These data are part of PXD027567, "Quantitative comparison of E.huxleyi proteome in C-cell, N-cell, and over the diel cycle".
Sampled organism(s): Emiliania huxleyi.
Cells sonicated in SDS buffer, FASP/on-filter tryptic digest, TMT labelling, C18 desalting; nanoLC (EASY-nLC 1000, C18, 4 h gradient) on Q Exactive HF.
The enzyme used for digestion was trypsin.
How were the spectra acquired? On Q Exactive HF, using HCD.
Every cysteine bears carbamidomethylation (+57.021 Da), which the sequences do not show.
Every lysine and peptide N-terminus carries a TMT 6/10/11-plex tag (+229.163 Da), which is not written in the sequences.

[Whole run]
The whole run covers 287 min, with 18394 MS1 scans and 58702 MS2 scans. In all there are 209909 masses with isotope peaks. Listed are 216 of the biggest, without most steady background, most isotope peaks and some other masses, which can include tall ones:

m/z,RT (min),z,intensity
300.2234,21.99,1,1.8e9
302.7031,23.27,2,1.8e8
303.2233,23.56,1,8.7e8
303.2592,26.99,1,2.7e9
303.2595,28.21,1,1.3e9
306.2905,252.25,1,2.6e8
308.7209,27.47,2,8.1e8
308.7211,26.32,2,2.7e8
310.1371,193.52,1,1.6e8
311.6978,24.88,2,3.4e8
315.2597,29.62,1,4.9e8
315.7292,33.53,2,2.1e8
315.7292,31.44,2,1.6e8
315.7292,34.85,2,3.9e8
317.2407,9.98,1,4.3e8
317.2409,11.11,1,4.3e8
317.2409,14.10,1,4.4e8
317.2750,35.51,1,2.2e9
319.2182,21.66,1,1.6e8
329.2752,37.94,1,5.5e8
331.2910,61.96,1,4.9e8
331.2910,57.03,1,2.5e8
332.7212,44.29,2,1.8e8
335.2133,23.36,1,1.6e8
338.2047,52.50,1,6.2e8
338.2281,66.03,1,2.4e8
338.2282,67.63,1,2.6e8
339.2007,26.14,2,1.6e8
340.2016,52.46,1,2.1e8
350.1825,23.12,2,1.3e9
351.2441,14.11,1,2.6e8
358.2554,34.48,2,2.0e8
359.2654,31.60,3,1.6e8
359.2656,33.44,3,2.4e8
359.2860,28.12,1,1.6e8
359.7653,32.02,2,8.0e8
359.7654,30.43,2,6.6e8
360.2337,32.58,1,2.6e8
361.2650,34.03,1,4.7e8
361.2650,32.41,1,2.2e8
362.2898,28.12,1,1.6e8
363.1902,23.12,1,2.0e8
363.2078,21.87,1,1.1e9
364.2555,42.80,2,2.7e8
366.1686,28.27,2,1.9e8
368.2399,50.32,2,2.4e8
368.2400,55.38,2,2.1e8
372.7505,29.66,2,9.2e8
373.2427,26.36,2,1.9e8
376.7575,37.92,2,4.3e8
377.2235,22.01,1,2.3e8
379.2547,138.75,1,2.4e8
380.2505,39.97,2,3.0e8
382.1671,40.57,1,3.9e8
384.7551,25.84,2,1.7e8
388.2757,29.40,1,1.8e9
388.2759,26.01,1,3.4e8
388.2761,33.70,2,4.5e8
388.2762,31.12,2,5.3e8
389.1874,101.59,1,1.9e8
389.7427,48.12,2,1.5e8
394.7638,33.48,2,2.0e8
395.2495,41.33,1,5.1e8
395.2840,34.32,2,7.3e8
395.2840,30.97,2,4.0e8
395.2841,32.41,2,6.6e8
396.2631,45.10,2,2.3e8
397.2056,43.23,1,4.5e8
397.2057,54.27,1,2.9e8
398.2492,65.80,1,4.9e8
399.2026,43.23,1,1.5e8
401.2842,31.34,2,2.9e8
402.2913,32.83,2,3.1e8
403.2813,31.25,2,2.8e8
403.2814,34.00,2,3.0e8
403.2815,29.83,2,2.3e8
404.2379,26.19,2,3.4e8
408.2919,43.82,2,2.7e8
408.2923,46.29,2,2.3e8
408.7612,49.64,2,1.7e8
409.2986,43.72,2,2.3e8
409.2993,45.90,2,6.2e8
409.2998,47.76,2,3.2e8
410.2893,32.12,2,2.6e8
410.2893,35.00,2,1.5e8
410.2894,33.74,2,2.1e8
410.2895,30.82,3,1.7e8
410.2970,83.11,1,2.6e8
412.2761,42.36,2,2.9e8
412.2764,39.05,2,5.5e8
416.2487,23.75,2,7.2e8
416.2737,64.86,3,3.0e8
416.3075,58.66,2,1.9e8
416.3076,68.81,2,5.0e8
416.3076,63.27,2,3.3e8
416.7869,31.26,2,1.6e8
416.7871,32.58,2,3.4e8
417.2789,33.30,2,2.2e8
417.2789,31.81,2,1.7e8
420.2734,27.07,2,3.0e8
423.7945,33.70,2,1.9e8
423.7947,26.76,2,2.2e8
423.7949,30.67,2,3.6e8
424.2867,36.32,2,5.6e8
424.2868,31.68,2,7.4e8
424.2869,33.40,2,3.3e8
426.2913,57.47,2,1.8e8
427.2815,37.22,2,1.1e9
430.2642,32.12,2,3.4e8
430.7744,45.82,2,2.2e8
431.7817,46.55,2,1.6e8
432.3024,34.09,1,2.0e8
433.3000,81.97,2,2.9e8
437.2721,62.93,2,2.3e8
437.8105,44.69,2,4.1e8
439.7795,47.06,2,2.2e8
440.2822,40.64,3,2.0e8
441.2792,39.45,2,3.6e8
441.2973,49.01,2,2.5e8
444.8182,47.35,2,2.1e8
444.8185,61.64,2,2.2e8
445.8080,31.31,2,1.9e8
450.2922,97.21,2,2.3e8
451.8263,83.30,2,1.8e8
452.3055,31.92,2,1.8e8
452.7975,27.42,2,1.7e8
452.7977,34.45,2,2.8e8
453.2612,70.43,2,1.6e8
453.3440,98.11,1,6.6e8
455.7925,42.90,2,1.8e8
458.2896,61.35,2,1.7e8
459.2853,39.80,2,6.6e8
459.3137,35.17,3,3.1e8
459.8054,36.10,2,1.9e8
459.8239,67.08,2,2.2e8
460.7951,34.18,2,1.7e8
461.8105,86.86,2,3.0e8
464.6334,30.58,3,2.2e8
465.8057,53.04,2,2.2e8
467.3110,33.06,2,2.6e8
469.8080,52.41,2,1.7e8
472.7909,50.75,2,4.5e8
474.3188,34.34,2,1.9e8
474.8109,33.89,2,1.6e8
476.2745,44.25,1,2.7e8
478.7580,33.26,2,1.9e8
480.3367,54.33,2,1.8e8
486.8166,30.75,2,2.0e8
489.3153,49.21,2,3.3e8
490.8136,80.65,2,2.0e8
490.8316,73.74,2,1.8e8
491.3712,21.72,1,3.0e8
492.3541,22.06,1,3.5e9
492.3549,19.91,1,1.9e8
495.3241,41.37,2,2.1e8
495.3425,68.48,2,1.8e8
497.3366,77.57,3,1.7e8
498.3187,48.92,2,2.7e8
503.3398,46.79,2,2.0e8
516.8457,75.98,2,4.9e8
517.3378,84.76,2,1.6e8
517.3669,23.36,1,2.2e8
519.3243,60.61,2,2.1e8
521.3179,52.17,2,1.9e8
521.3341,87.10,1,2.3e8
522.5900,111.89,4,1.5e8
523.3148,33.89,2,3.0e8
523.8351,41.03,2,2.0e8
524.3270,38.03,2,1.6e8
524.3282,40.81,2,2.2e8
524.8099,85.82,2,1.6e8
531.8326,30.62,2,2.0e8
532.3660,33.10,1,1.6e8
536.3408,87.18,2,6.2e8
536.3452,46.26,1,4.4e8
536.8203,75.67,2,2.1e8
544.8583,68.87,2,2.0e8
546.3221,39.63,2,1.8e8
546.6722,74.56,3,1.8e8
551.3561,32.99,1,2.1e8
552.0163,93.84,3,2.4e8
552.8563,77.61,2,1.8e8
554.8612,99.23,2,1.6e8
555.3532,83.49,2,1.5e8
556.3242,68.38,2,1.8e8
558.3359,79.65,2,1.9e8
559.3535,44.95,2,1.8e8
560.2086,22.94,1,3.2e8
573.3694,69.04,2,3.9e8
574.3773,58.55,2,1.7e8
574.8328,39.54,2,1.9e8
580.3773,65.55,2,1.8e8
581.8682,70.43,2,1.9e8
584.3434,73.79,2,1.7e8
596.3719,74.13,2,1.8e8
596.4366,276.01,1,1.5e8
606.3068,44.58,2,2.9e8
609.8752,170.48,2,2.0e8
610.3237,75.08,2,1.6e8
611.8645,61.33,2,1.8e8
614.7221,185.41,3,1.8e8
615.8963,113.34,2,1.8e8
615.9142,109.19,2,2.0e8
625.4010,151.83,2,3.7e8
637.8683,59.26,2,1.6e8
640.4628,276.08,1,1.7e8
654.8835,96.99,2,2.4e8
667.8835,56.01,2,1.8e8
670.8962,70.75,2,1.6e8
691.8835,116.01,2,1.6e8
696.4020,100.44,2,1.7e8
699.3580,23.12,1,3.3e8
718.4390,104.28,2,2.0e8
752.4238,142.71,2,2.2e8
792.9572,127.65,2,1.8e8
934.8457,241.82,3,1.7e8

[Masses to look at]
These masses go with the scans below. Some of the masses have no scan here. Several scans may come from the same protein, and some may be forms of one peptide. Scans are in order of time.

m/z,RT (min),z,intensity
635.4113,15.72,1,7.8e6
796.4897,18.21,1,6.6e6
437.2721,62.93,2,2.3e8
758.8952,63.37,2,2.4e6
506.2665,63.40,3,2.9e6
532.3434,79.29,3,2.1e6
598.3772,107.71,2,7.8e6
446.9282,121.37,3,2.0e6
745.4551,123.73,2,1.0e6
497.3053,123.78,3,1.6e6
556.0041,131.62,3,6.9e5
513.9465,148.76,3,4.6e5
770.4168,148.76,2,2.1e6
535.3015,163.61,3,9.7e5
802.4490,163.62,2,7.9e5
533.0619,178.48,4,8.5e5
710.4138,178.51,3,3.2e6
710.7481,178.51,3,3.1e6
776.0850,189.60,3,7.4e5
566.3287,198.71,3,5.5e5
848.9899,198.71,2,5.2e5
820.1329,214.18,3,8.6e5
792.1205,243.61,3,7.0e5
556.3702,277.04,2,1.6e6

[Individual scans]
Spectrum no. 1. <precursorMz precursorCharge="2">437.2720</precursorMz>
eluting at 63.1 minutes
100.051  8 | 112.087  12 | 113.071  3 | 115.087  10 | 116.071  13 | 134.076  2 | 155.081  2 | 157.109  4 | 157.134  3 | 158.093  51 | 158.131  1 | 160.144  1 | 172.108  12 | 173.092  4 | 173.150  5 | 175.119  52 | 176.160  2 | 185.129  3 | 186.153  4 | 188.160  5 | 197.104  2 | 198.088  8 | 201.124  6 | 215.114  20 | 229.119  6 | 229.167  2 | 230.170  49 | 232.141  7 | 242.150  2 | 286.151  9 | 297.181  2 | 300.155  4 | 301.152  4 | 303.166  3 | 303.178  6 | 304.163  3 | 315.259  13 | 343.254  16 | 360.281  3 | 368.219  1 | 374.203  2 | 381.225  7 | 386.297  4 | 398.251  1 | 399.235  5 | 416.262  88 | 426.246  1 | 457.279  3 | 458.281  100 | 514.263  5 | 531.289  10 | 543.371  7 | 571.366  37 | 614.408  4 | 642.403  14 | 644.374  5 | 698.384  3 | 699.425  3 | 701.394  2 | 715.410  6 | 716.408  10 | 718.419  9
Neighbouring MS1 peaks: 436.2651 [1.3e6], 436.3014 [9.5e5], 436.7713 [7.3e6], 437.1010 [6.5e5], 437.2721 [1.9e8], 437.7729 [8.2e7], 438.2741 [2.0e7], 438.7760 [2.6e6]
Peak identities: nothing assigned
Possible peptides: unknown

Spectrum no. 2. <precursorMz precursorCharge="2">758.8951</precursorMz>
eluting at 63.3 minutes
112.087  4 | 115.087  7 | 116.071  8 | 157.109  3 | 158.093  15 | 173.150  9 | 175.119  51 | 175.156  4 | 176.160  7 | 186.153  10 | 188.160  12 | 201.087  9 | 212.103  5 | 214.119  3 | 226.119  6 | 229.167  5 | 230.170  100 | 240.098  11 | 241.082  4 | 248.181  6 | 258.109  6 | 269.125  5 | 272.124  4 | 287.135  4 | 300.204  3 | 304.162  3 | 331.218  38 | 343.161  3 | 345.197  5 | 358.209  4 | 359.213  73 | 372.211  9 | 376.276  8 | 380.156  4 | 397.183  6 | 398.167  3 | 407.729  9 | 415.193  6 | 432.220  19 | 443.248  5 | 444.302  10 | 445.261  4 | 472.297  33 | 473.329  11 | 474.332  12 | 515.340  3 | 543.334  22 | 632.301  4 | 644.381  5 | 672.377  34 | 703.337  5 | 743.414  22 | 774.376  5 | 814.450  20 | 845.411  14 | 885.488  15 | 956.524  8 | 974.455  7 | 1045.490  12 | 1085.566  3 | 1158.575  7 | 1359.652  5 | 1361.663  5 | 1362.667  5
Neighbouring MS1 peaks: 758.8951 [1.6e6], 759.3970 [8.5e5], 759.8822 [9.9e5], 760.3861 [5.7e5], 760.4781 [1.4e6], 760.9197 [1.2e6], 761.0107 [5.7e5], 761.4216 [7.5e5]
Peak identities: 175.119 y1 +R, 304.162 y2 +E, 432.220 y3 +Q, 632.301 y5 +AE, 703.337 y6 +A, 774.376 y7 +A, 845.411 y8 +A, 974.455 y9 +E, 1045.490 y10 +A, 1158.575 y11 +L, 359.213 b1 +E, 472.297 b2 +L, 543.334 b3 +A, 672.377 b4 +E, 743.414 b5 +A, 814.450 b6 +A, 885.488 b7 +A, 956.524 b8 +A, 1085.566 b9 +E, 157.109 y1-18, 158.093 y1-17, 287.135 y2-17, 415.193 y3-17, 331.218 a1, 444.302 a2, 515.340 a3, 644.381 a4, 201.087 internal AE, 214.119 internal AAA, 240.098 internal EQ-18, 258.109 internal EQ, 272.124 internal AEA, 343.161 internal AEAA, 112.087 imm(R-17), 230.170 whole tag
Possible peptides:
#1 ELAEAAAAEQER, very high, 99%
Protein: Uncharacterized protein (EHUX00137_LOCUS34408, A0A7S3T913)

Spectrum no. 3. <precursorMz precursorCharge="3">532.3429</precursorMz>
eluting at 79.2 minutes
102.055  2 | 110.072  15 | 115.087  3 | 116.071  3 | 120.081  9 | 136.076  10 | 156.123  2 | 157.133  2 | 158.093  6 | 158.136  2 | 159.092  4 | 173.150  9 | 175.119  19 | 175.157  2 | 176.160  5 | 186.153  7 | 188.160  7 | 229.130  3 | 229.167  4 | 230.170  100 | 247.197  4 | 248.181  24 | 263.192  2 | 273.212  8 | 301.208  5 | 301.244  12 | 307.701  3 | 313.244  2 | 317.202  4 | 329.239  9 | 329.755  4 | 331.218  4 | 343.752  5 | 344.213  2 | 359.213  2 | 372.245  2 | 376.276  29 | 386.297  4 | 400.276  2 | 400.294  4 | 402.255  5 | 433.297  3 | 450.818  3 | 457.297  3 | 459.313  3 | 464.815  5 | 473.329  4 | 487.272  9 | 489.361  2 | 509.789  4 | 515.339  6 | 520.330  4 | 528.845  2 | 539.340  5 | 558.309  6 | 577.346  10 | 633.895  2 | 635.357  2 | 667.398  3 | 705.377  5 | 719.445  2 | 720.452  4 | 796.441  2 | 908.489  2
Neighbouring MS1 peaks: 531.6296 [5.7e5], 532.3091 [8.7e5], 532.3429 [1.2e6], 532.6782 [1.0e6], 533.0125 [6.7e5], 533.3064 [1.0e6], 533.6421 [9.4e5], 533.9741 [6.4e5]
Peak identities: 376.276 y1 +K, 539.340 y2 +Y, 667.398 y3 +Q, 796.441 y4 +E, 633.895 y6^2 +KI, 329.239 b1 +V, 343.752 b2^2 +K, 400.294 b3^2 +I, 464.815 b4^2 +E, 528.845 b5^2 +Q, 520.330 b5-17^2, 301.244 a1, 102.055 imm(E), 136.076 imm(Y), 230.170 whole tag
Possible peptides:
#1 VKIEQYK, very high, 99%
Protein: COP9 signalosome complex subunit 4 (EMIHUDRAFT_415737, R1ELX6)

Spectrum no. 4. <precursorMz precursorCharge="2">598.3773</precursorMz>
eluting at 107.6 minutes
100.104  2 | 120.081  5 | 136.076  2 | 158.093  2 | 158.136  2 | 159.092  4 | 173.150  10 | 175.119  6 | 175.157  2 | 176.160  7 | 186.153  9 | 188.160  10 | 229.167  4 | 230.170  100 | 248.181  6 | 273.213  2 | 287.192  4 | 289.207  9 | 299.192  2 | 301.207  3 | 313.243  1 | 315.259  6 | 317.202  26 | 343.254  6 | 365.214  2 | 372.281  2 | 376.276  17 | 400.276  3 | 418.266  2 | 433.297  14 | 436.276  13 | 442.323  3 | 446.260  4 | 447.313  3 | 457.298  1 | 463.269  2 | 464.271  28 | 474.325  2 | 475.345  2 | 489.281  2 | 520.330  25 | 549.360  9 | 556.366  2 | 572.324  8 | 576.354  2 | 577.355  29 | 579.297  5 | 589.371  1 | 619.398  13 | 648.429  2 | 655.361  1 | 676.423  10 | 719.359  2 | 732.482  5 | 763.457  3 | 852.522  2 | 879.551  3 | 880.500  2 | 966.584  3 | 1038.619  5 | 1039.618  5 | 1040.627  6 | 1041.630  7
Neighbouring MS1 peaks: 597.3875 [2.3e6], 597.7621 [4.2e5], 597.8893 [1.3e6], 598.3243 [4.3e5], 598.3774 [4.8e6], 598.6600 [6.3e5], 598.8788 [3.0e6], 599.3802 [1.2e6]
Peak identities: 376.276 y1 +K, 433.297 y2 +G, 520.330 y3 +S, 619.398 y4 +V, 732.482 y5 +L, 879.551 y6 +F, 317.202 b1 +S, 464.271 b2 +F, 577.355 b3 +L, 676.423 b4 +V, 763.457 b5 +S, 446.260 b2-18, 289.207 a1, 436.276 a2, 549.360 a3, 648.429 a4, 589.371 parent-18^2, 120.081 imm(F), 230.170 whole tag
Possible peptides:
#1 SFLVSGK, very high, 99%
Protein: Uncharacterized protein (EHUX00137_LOCUS34408, A0A7S3T913)

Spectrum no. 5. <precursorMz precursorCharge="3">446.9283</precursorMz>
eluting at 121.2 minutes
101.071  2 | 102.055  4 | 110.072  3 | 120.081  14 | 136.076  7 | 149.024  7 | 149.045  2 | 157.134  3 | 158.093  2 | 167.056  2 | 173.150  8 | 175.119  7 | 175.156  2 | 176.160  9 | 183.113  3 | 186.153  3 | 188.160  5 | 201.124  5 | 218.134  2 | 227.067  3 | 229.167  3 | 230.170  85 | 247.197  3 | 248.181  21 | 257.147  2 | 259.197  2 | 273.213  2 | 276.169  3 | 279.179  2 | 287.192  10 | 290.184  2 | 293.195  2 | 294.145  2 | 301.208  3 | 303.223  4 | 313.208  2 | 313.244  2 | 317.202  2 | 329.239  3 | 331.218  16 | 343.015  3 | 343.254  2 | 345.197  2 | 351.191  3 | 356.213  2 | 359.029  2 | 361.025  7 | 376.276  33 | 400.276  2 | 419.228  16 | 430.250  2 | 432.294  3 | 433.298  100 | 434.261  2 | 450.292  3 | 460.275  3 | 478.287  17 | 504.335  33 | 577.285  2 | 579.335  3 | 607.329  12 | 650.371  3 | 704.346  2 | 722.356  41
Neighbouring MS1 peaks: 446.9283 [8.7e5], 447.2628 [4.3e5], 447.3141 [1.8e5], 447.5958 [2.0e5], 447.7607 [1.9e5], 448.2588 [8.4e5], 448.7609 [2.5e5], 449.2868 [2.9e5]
Peak identities: nothing assigned
Possible peptides: no confident match

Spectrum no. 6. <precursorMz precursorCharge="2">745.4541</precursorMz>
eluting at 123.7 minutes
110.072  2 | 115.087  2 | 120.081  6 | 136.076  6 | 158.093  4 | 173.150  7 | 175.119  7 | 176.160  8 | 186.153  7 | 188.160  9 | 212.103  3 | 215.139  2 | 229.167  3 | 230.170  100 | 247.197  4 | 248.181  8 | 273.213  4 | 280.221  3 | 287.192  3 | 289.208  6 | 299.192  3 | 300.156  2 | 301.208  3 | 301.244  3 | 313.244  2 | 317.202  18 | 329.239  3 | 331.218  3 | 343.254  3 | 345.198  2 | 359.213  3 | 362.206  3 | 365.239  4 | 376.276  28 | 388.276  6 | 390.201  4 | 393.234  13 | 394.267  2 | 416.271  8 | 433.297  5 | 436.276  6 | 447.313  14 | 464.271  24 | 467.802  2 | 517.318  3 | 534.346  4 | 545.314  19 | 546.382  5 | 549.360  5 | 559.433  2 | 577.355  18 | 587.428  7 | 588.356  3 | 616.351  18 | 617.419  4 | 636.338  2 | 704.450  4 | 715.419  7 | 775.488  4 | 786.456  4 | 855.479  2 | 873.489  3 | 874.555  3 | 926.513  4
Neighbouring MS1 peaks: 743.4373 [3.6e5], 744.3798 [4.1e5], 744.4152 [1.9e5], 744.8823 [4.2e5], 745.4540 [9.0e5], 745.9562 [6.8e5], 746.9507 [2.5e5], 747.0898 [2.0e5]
Peak identities: 376.276 y1 +K, 447.313 y2 +A, 546.382 y3 +V, 617.419 y4 +A, 704.450 y5 +S, 775.488 y6 +A, 874.555 y7 +V, 317.202 b1 +S, 416.271 b2 +V, 545.314 b3 +E, 616.351 b4 +A, 715.419 b5 +V, 786.456 b6 +A, 873.489 b7 +S, 855.479 b7-18, 926.513 b8-18, 289.208 a1, 388.276 a2, 517.318 a3, 588.356 a4, 300.156 internal VEA, 230.170 whole tag
Possible peptides:
#1 SVEAVASAVAK, very high, 99%
Protein: COP9 signalosome complex subunit 4 (EMIHUDRAFT_415737, R1ELX6)

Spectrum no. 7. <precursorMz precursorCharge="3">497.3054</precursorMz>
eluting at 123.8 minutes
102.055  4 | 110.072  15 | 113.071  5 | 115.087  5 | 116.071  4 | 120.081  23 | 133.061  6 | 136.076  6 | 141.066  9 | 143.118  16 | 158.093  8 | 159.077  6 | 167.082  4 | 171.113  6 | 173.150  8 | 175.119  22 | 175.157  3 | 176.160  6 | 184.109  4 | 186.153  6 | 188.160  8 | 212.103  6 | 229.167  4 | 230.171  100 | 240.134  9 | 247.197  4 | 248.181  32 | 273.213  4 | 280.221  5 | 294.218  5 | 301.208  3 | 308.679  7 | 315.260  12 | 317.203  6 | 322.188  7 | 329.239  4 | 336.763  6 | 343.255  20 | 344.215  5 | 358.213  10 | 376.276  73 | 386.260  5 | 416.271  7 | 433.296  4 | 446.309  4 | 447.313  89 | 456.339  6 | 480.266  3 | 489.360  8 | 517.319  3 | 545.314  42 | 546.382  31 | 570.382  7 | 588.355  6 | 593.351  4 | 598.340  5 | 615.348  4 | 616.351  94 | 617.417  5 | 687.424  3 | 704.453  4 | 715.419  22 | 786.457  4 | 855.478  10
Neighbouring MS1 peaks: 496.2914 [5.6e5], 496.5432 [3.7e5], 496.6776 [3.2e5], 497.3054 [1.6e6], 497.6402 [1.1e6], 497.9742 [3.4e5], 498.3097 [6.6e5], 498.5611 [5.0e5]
Same neutral mass as scan 6, at another charge and at about the same time. Shared peaks include scan 6's b4, b5, b6, y1, y2, y3, y4 and y5.
Peak identities: 376.276 y1 +K, 447.313 y2 +A, 546.382 y3 +V, 617.417 y4 +A, 704.453 y5 +S, 317.203 b1 +S, 416.271 b2 +V, 545.314 b3 +E, 616.351 b4 +A, 715.419 b5 +V, 786.457 b6 +A, 687.424 y5-17, 344.215 y5-17^2, 598.340 b4-18, 855.478 b7-18, 517.319 a3, 588.355 a4, 141.066 internal AS-18, 143.118 internal AV-28, 159.077 internal AS, 171.113 internal AV, 102.055 imm(E), 230.171 whole tag
Possible peptides:
#1 SVEAVASAVAK, very high, 99%
Protein: COP9 signalosome complex subunit 4 (EMIHUDRAFT_415737, R1ELX6)

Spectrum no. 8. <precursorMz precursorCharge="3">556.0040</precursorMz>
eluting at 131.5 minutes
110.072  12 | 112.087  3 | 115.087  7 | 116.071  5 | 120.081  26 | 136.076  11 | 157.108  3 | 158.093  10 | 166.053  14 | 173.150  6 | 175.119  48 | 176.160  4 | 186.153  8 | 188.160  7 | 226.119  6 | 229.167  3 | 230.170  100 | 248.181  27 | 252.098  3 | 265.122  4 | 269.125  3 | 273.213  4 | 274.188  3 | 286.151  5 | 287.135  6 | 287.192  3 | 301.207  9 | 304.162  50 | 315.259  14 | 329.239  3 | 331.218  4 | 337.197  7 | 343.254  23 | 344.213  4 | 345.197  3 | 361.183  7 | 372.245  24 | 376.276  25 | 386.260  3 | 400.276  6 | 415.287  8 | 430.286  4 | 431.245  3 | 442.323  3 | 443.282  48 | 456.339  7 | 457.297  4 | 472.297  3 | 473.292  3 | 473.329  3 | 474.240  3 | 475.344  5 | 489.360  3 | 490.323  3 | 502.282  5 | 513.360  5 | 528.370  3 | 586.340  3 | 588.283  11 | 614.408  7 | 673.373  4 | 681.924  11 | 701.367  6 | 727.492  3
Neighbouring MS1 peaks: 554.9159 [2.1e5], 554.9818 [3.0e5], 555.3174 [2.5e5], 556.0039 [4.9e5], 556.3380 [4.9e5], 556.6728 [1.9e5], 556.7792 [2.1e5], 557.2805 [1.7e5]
Peak identities: 175.119 y1 +R, 304.162 y2 +E, 343.254 b1 +L, 456.339 b2 +L, 513.360 b3 +G, 614.408 b4 +T, 727.492 b5 +L, 681.924 b8^2 +YKD, 157.108 y1-18, 158.093 y1-17, 286.151 y2-18, 287.135 y2-17, 315.259 a1, 112.087 imm(R-17), 136.076 imm(Y), 230.170 whole tag
Possible peptides:
#1 LLGTLYKDER, high, 95%
Protein: COP9 signalosome complex subunit 4 (EMIHUDRAFT_415737, R1ELX6)

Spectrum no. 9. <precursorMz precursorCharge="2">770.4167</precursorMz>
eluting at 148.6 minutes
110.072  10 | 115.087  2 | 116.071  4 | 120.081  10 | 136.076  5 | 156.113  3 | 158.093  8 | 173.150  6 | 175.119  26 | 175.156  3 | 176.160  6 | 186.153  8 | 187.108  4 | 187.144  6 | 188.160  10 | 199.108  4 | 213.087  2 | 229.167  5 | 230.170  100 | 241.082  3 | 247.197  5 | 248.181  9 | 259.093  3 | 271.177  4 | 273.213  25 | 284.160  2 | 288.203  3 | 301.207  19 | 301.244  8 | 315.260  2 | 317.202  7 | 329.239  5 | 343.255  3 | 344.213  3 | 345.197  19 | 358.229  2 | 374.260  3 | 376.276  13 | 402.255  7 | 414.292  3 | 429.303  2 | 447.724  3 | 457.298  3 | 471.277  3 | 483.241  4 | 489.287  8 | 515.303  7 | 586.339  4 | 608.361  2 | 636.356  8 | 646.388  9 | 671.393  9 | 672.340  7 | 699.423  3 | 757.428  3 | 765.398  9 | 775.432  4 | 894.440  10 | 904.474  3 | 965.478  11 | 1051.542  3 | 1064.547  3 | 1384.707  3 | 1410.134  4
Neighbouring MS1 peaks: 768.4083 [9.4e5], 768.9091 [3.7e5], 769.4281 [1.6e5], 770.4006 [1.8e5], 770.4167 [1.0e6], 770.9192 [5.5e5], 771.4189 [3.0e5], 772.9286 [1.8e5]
Peak identities: 175.119 y1 +R, 288.203 y2 +I, 646.388 y6, 775.432 y7 +E, 904.474 y8 +E, 1051.542 y9 +F, 301.207 b1 +A, 402.255 b2 +T, 489.287 b3 +S, 636.356 b4 +F, 765.398 b5 +E, 894.440 b6 +E, 965.478 b7 +A, 1064.547 b8 +V, 158.093 y1-17, 271.177 y2-17, 757.428 y7-18, 471.277 b3-18, 273.213 a1, 374.260 a2, 608.361 a4, 120.081 imm(F), 230.170 whole tag
Possible peptides:
#1 ATSFEEAVSTIR, very high, 99%
Protein: COP9 signalosome complex subunit 4 (EMIHUDRAFT_415737, R1ELX6)

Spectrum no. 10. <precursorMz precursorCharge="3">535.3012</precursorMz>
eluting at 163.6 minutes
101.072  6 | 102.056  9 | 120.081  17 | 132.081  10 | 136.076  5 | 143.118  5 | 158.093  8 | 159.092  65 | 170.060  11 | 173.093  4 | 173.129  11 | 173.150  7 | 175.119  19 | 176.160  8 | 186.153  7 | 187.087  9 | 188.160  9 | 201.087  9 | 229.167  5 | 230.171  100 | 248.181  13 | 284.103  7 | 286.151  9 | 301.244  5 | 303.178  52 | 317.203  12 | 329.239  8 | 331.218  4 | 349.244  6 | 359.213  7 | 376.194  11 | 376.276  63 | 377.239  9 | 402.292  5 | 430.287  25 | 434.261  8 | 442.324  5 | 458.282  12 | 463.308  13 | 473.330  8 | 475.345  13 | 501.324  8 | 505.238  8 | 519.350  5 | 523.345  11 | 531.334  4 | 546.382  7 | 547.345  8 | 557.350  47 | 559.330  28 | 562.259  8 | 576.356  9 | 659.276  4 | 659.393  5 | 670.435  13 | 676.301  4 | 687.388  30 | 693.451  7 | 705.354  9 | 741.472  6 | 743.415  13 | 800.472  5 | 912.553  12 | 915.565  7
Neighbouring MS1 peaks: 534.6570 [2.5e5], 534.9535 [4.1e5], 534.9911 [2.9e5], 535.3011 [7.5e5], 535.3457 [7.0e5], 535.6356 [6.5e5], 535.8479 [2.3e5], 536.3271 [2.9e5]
Peak identities: 175.119 y1 +R, 303.178 y2 +Q, 505.238 y4 +SD, 705.354 y6 +SI, 317.203 b1 +S, 430.287 b2 +L, 559.330 b3 +E, 687.388 b4 +Q, 800.472 b5 +L, 158.093 y1-17, 286.151 y2-17, 402.292 a2, 531.334 a3, 659.393 a4, 101.072 imm(Q), 102.056 imm(E), 230.171 whole tag
Possible peptides:
#1 SLEQLVSISDQR, very high, 99%
Protein: COP9 signalosome complex subunit 4 (EMIHUDRAFT_415737, R1ELX6)

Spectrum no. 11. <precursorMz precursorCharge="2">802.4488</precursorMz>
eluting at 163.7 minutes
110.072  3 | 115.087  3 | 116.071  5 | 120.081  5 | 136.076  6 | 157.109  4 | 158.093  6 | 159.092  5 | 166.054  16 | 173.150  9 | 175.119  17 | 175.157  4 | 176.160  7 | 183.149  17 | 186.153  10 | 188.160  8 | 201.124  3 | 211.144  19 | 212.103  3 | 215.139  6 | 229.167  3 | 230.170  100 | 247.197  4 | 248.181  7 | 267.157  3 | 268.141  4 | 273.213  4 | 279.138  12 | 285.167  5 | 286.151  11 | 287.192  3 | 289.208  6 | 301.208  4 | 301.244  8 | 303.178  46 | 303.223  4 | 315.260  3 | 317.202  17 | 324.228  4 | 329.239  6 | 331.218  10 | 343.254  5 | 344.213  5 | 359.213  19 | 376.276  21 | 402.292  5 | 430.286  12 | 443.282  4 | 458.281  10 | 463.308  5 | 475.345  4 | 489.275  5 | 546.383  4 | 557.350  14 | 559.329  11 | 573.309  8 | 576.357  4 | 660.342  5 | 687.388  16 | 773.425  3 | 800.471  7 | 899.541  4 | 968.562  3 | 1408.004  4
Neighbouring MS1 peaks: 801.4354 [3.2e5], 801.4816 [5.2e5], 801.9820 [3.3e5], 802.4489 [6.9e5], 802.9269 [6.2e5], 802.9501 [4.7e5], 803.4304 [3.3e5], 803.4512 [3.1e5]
Same neutral mass as scan 10, in a different charge state and at about the same time. Recurring here: that scan's b1, b2, b3, b4, b5, y1 and y2.
Peak identities: 175.119 y1 +R, 303.178 y2 +Q, 317.202 b1 +S, 430.286 b2 +L, 559.329 b3 +E, 687.388 b4 +Q, 800.471 b5 +L, 899.541 b6 +V, 157.109 y1-18, 158.093 y1-17, 285.167 y2-18, 286.151 y2-17, 968.562 b7-18, 289.208 a1, 402.292 a2, 230.170 whole tag
Possible peptides:
#1 SLEQLVSISDQR, very high, 99%
Protein: COP9 signalosome complex subunit 4 (EMIHUDRAFT_415737, R1ELX6)

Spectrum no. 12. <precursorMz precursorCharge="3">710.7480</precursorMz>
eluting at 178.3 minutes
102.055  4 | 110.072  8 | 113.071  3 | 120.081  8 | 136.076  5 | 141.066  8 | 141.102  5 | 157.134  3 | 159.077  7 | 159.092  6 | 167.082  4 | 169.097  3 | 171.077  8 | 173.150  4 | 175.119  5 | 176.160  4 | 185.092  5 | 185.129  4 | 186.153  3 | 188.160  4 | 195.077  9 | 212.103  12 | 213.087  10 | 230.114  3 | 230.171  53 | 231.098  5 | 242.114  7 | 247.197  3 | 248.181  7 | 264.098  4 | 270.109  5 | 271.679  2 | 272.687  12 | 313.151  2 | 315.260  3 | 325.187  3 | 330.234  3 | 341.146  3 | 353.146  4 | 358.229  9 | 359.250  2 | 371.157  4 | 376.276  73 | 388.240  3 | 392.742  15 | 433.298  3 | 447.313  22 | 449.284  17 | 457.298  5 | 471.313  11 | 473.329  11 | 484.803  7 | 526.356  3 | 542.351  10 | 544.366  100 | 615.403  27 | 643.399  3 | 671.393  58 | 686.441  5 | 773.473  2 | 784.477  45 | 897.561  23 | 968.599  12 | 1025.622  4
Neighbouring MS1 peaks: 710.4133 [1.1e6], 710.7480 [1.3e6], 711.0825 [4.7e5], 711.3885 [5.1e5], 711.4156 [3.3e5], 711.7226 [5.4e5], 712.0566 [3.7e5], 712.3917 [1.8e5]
Peak identities: 376.276 y1 +K, 447.313 y2 +A, 544.366 y3 +P, 272.687 y3^2, 615.403 y4 +A, 686.441 y5 +A, 773.473 y6 +S, 358.229 b1 +Q, 471.313 b2 +L, 542.351 b3 +A, 671.393 b4 +E, 784.477 b5 +I, 897.561 b6 +L, 968.599 b7 +A, 1025.622 b8 +G, 359.250 y1-17, 526.356 y3-18, 330.234 a1, 643.399 a4, 141.066 internal GT-18, 141.102 internal AP-28, 157.134 internal LA-28, 159.077 internal GT, 169.097 internal AP, 185.129 internal LA, 212.103 internal AGT-18, 213.087 internal TE-18, 230.114 internal AGT, 231.098 internal TE, 102.055 imm(E), 230.171 whole tag
Possible peptides:
#1 QLAEILAGTETSAAPAK with an M+1 precursor, very high, 99%
Protein: Uncharacterized protein (EHUX00137_LOCUS34408, A0A7S3T913)

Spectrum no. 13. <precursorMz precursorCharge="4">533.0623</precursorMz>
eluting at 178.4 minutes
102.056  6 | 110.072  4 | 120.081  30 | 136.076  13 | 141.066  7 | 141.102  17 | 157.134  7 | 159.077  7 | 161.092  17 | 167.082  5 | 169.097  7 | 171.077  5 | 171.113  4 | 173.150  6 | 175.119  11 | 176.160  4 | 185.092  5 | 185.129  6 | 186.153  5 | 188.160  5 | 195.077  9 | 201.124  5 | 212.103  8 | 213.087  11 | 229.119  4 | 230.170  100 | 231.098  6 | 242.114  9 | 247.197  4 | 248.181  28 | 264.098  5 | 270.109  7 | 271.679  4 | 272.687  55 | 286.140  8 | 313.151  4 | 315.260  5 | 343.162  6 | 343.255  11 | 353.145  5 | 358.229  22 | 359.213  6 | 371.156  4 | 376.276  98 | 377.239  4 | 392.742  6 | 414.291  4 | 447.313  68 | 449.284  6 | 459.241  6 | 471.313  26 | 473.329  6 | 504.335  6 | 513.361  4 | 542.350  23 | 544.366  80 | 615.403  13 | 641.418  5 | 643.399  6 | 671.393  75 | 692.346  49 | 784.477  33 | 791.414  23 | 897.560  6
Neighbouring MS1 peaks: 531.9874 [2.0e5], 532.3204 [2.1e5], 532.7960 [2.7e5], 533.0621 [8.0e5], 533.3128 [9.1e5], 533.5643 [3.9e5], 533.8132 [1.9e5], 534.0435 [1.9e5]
Peak identities: 376.276 y1 +K, 447.313 y2 +A, 544.366 y3 +P, 272.687 y3^2, 615.403 y4 +A, 358.229 b1 +Q, 471.313 b2 +L, 542.350 b3 +A, 671.393 b4 +E, 784.477 b5 +I, 897.560 b6 +L, 643.399 a4, 141.066 internal GT-18, 141.102 internal AP-28, 157.134 internal LA-28, 159.077 internal GT, 169.097 internal AP, 185.129 internal LA, 213.087 internal TE-18, 231.098 internal TE, 102.056 imm(E), 230.170 whole tag
Possible peptides:
#1 QLAEILAGTETSAAPAK, very high, 99%
Protein: Uncharacterized protein (EHUX00137_LOCUS34408, A0A7S3T913)

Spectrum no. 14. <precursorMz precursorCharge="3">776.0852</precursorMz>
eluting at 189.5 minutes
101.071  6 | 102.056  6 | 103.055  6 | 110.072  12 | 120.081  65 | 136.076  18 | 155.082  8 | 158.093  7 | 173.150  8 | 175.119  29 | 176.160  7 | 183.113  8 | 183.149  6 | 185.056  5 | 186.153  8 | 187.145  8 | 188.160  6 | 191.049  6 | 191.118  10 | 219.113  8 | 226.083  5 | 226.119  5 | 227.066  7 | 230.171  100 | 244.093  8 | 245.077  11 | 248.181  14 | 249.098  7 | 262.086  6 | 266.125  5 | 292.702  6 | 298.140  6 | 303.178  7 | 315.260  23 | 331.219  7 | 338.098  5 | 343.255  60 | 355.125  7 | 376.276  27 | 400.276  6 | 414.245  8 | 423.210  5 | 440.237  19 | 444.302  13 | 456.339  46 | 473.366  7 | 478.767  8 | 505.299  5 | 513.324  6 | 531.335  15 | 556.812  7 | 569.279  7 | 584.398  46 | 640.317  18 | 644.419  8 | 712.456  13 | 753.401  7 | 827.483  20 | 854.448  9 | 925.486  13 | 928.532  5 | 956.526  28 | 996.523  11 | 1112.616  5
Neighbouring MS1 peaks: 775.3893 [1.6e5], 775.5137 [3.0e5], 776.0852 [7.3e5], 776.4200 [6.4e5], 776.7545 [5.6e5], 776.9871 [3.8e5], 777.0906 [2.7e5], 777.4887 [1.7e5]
Peak identities: 175.119 y1 +R, 303.178 y2 +Q, 440.237 y3 +H, 569.279 y4 +E, 640.317 y5 +A, 753.401 y6 +L, 854.448 y7 +T, 925.486 y8 +A, 996.523 y9 +A, 343.255 b1 +L, 456.339 b2 +L, 584.398 b3 +Q, 712.456 b4 +Q, 827.483 b5 +D, 956.526 b6 +E, 1112.616 b8 +VG, 158.093 y1-17, 423.210 y3-17, 315.260 a1, 928.532 a6, 191.118 internal AF-28, 219.113 internal AF, 227.066 internal DE-18, 244.093 internal QD, 245.077 internal DE, 266.125 internal HQ, 101.071 imm(Q), 102.056 imm(E), 110.072 imm(H), 120.081 imm(F), 230.171 whole tag
Possible peptides:
#1 LLQQDEVGAFAATLAEHQR, very high, 99%
Protein: COP9 signalosome complex subunit 4 (EMIHUDRAFT_415737, R1ELX6)

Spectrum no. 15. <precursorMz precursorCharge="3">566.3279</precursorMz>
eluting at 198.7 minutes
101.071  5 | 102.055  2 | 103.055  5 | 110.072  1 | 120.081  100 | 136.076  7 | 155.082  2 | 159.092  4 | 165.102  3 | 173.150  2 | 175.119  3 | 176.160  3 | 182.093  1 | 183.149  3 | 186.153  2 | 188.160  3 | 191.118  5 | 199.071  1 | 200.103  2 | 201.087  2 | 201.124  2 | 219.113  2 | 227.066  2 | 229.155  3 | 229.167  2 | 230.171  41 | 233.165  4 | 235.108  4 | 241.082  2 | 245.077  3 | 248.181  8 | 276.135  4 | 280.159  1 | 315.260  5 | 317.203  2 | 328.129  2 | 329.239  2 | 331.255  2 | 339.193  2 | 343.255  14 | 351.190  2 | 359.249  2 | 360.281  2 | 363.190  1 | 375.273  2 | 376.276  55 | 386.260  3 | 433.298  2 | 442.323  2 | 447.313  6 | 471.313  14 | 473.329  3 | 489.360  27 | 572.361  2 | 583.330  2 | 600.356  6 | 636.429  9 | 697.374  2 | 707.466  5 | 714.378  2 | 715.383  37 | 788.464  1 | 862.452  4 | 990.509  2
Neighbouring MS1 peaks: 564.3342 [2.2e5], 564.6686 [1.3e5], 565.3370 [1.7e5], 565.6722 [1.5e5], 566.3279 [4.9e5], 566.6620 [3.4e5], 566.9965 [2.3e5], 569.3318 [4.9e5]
Peak identities: 376.276 y1 +K, 489.360 y2 +I, 636.429 y3 +F, 707.466 y4 +A, 343.255 b1 +L, 471.313 b2 +Q, 600.356 b3 +E, 715.383 b4 +D, 862.452 b5 +F, 990.509 b6 +Q, 359.249 y1-17, 583.330 b3-17, 697.374 b4-18, 315.260 a1, 572.361 a3, 191.118 internal AF-28, 200.103 internal QA, 219.113 internal AF, 227.066 internal ED-18, 245.077 internal ED, 276.135 internal FQ, 101.071 imm(Q), 102.055 imm(E), 120.081 imm(F), 230.171 whole tag
Possible peptides:
#1 LQEDFQAFIK, very high, 99%
Protein: Prefoldin subunit 1 (EMIHUDRAFT_200155, R1FKQ6)

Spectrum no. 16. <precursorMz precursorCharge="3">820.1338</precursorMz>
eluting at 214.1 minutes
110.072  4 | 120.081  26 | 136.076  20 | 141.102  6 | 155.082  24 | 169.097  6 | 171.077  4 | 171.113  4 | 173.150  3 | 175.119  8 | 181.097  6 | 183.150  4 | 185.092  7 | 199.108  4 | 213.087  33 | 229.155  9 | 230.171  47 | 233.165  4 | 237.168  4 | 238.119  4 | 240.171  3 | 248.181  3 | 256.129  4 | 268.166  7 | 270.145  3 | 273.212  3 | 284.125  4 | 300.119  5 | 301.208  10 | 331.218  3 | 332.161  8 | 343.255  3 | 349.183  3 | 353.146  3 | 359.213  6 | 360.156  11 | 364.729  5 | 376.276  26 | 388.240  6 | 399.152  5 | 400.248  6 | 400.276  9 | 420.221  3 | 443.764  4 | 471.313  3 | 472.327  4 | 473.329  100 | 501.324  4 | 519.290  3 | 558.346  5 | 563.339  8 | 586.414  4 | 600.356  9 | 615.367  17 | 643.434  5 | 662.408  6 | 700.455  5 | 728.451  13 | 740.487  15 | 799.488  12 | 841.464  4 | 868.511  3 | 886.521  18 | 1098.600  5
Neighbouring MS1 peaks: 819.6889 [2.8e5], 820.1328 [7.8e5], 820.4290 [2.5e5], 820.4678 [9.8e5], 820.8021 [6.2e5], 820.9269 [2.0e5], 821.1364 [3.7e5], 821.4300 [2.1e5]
Peak identities: 376.276 y1 +K, 473.329 y2 +P, 237.168 y2^2, 586.414 y3 +L, 643.434 y4 +G, 740.487 y5 +P, 301.208 b1 +A, 388.240 b2 +S, 501.324 b3 +I, 558.346 b4 +G, 615.367 b5 +G, 728.451 b6 +I, 799.488 b7 +A, 886.521 b8 +S, 1098.600 b10 +PD, 868.511 b8-18, 273.212 a1, 700.455 a6, 155.082 internal PG, 171.113 internal IG, 181.097 internal TP-18, 185.092 internal SP, 199.108 internal TP, 213.087 internal PD, 238.119 internal ASP-18, 256.129 internal ASP, 268.166 internal PGL, 300.119 internal SPD, 360.156 internal PDF, 120.081 imm(F), 230.171 whole tag
Possible peptides:
#1 ASIGGIASPDFIVCTPGLPK, very high, 99%
Protein: acetate--CoA ligase (EMIHUDRAFT_64778, R1CRB4)

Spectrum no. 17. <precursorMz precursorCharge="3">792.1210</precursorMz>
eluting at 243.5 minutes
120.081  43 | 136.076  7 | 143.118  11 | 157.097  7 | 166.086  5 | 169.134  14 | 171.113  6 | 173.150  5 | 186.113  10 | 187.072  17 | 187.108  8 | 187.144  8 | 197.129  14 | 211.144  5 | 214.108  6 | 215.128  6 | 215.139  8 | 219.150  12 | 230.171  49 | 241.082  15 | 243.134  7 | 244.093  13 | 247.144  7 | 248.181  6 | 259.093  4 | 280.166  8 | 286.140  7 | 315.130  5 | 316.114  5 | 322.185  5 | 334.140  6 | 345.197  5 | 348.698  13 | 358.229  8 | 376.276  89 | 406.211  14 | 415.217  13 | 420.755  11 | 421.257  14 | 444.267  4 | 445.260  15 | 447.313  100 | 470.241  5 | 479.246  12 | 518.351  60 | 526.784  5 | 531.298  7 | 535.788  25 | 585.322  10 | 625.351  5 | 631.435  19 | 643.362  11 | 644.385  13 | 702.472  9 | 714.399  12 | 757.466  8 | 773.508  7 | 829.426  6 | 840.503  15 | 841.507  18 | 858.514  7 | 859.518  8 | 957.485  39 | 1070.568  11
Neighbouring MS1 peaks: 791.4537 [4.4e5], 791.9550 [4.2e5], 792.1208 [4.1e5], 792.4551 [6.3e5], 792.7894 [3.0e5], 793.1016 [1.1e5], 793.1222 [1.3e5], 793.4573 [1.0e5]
Peak identities: 376.276 y1 +K, 447.313 y2 +A, 518.351 y3 +A, 631.435 y4 +L, 702.472 y5 +A, 773.508 y6 +A, 358.229 b1 +Q, 445.260 b2 +S, 643.362 b4 +PT, 714.399 b5 +A, 829.426 b6 +D, 957.485 b7 +Q, 1070.568 b8 +I, 644.385 y11-17^2, 625.351 b4-18, 143.118 internal VA-28, 157.097 internal VG, 171.113 internal VA, 187.072 internal AD, 219.150 internal FV-28, 244.093 internal DQ, 247.144 internal FV, 286.140 internal SPT, 315.130 internal ADQ, 334.140 internal GEF, 120.081 imm(F), 230.171 whole tag
Possible peptides:
#1 QSPTADQIVGEFVAALAAK, very high, 99%
Protein: Cyclodeaminase/cyclohydrolase domain-containing protein (EMIHUDRAFT_120600, R1DNQ4)

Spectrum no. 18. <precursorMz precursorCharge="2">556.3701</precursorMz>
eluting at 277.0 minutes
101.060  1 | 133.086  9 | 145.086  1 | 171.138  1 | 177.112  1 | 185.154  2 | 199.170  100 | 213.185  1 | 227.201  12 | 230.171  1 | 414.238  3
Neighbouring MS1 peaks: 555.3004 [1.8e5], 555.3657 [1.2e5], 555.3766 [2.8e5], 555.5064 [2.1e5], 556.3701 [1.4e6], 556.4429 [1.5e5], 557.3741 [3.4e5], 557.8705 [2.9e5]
Peak identities: nothing assigned
Possible peptides: no confident match

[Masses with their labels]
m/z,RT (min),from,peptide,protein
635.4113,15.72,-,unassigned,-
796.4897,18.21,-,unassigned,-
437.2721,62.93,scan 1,unassigned,-
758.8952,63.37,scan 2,ELAEAAAAEQER,Uncharacterized protein (A0A7S3T913)
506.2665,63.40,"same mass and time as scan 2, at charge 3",ELAEAAAAEQER,Uncharacterized protein (A0A7S3T913)
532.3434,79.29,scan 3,VKIEQYK,COP9 signalosome complex subunit 4 (R1ELX6)
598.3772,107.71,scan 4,SFLVSGK,Uncharacterized protein (A0A7S3T913)
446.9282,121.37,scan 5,unassigned,-
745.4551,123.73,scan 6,SVEAVASAVAK,COP9 signalosome complex subunit 4 (R1ELX6)
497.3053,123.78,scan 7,SVEAVASAVAK,COP9 signalosome complex subunit 4 (R1ELX6)
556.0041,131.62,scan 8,LLGTLYKDER,COP9 signalosome complex subunit 4 (R1ELX6)
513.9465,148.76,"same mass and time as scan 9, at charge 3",ATSFEEAVSTIR,COP9 signalosome complex subunit 4 (R1ELX6)
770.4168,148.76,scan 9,ATSFEEAVSTIR,COP9 signalosome complex subunit 4 (R1ELX6)
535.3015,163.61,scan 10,SLEQLVSISDQR,COP9 signalosome complex subunit 4 (R1ELX6)
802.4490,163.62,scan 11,SLEQLVSISDQR,COP9 signalosome complex subunit 4 (R1ELX6)
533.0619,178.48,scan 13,QLAEILAGTETSAAPAK,Uncharacterized protein (A0A7S3T913)
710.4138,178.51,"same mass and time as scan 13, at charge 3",QLAEILAGTETSAAPAK,Uncharacterized protein (A0A7S3T913)
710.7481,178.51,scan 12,QLAEILAGTETSAAPAK with an M+1 precursor,Uncharacterized protein (A0A7S3T913)
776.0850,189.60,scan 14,LLQQDEVGAFAATLAEHQR,COP9 signalosome complex subunit 4 (R1ELX6)
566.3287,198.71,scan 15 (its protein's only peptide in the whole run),LQEDFQAFIK,Prefoldin subunit 1 (R1FKQ6) (rests on one peptide)
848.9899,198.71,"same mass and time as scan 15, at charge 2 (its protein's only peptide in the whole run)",LQEDFQAFIK,Prefoldin subunit 1 (R1FKQ6) (rests on one peptide)
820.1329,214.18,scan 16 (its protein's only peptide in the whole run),ASIGGIASPDFIVCTPGLPK,acetate--CoA ligase (R1CRB4) (rests on one peptide)
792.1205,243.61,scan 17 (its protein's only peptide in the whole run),QSPTADQIVGEFVAALAAK,Cyclodeaminase/cyclohydrolase domain-containing protein (R1DNQ4) (rests on one peptide)
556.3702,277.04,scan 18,unassigned,-

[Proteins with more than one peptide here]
- Scans 2, 4, 12 and 13: 3 peptides of Uncharacterized protein (EHUX00137_LOCUS34408, A0A7S3T913). These scans cover residues 49-77 and 255-261 of its 265 residues.
- Scans 3, 6, 7, 8, 9, 10, 11 and 14: 6 peptides of COP9 signalosome complex subunit 4 (EMIHUDRAFT_415737, R1ELX6). These scans cover residues 7-25, 92-103, 249-258, 276-294 and 391-401 of its 412 residues.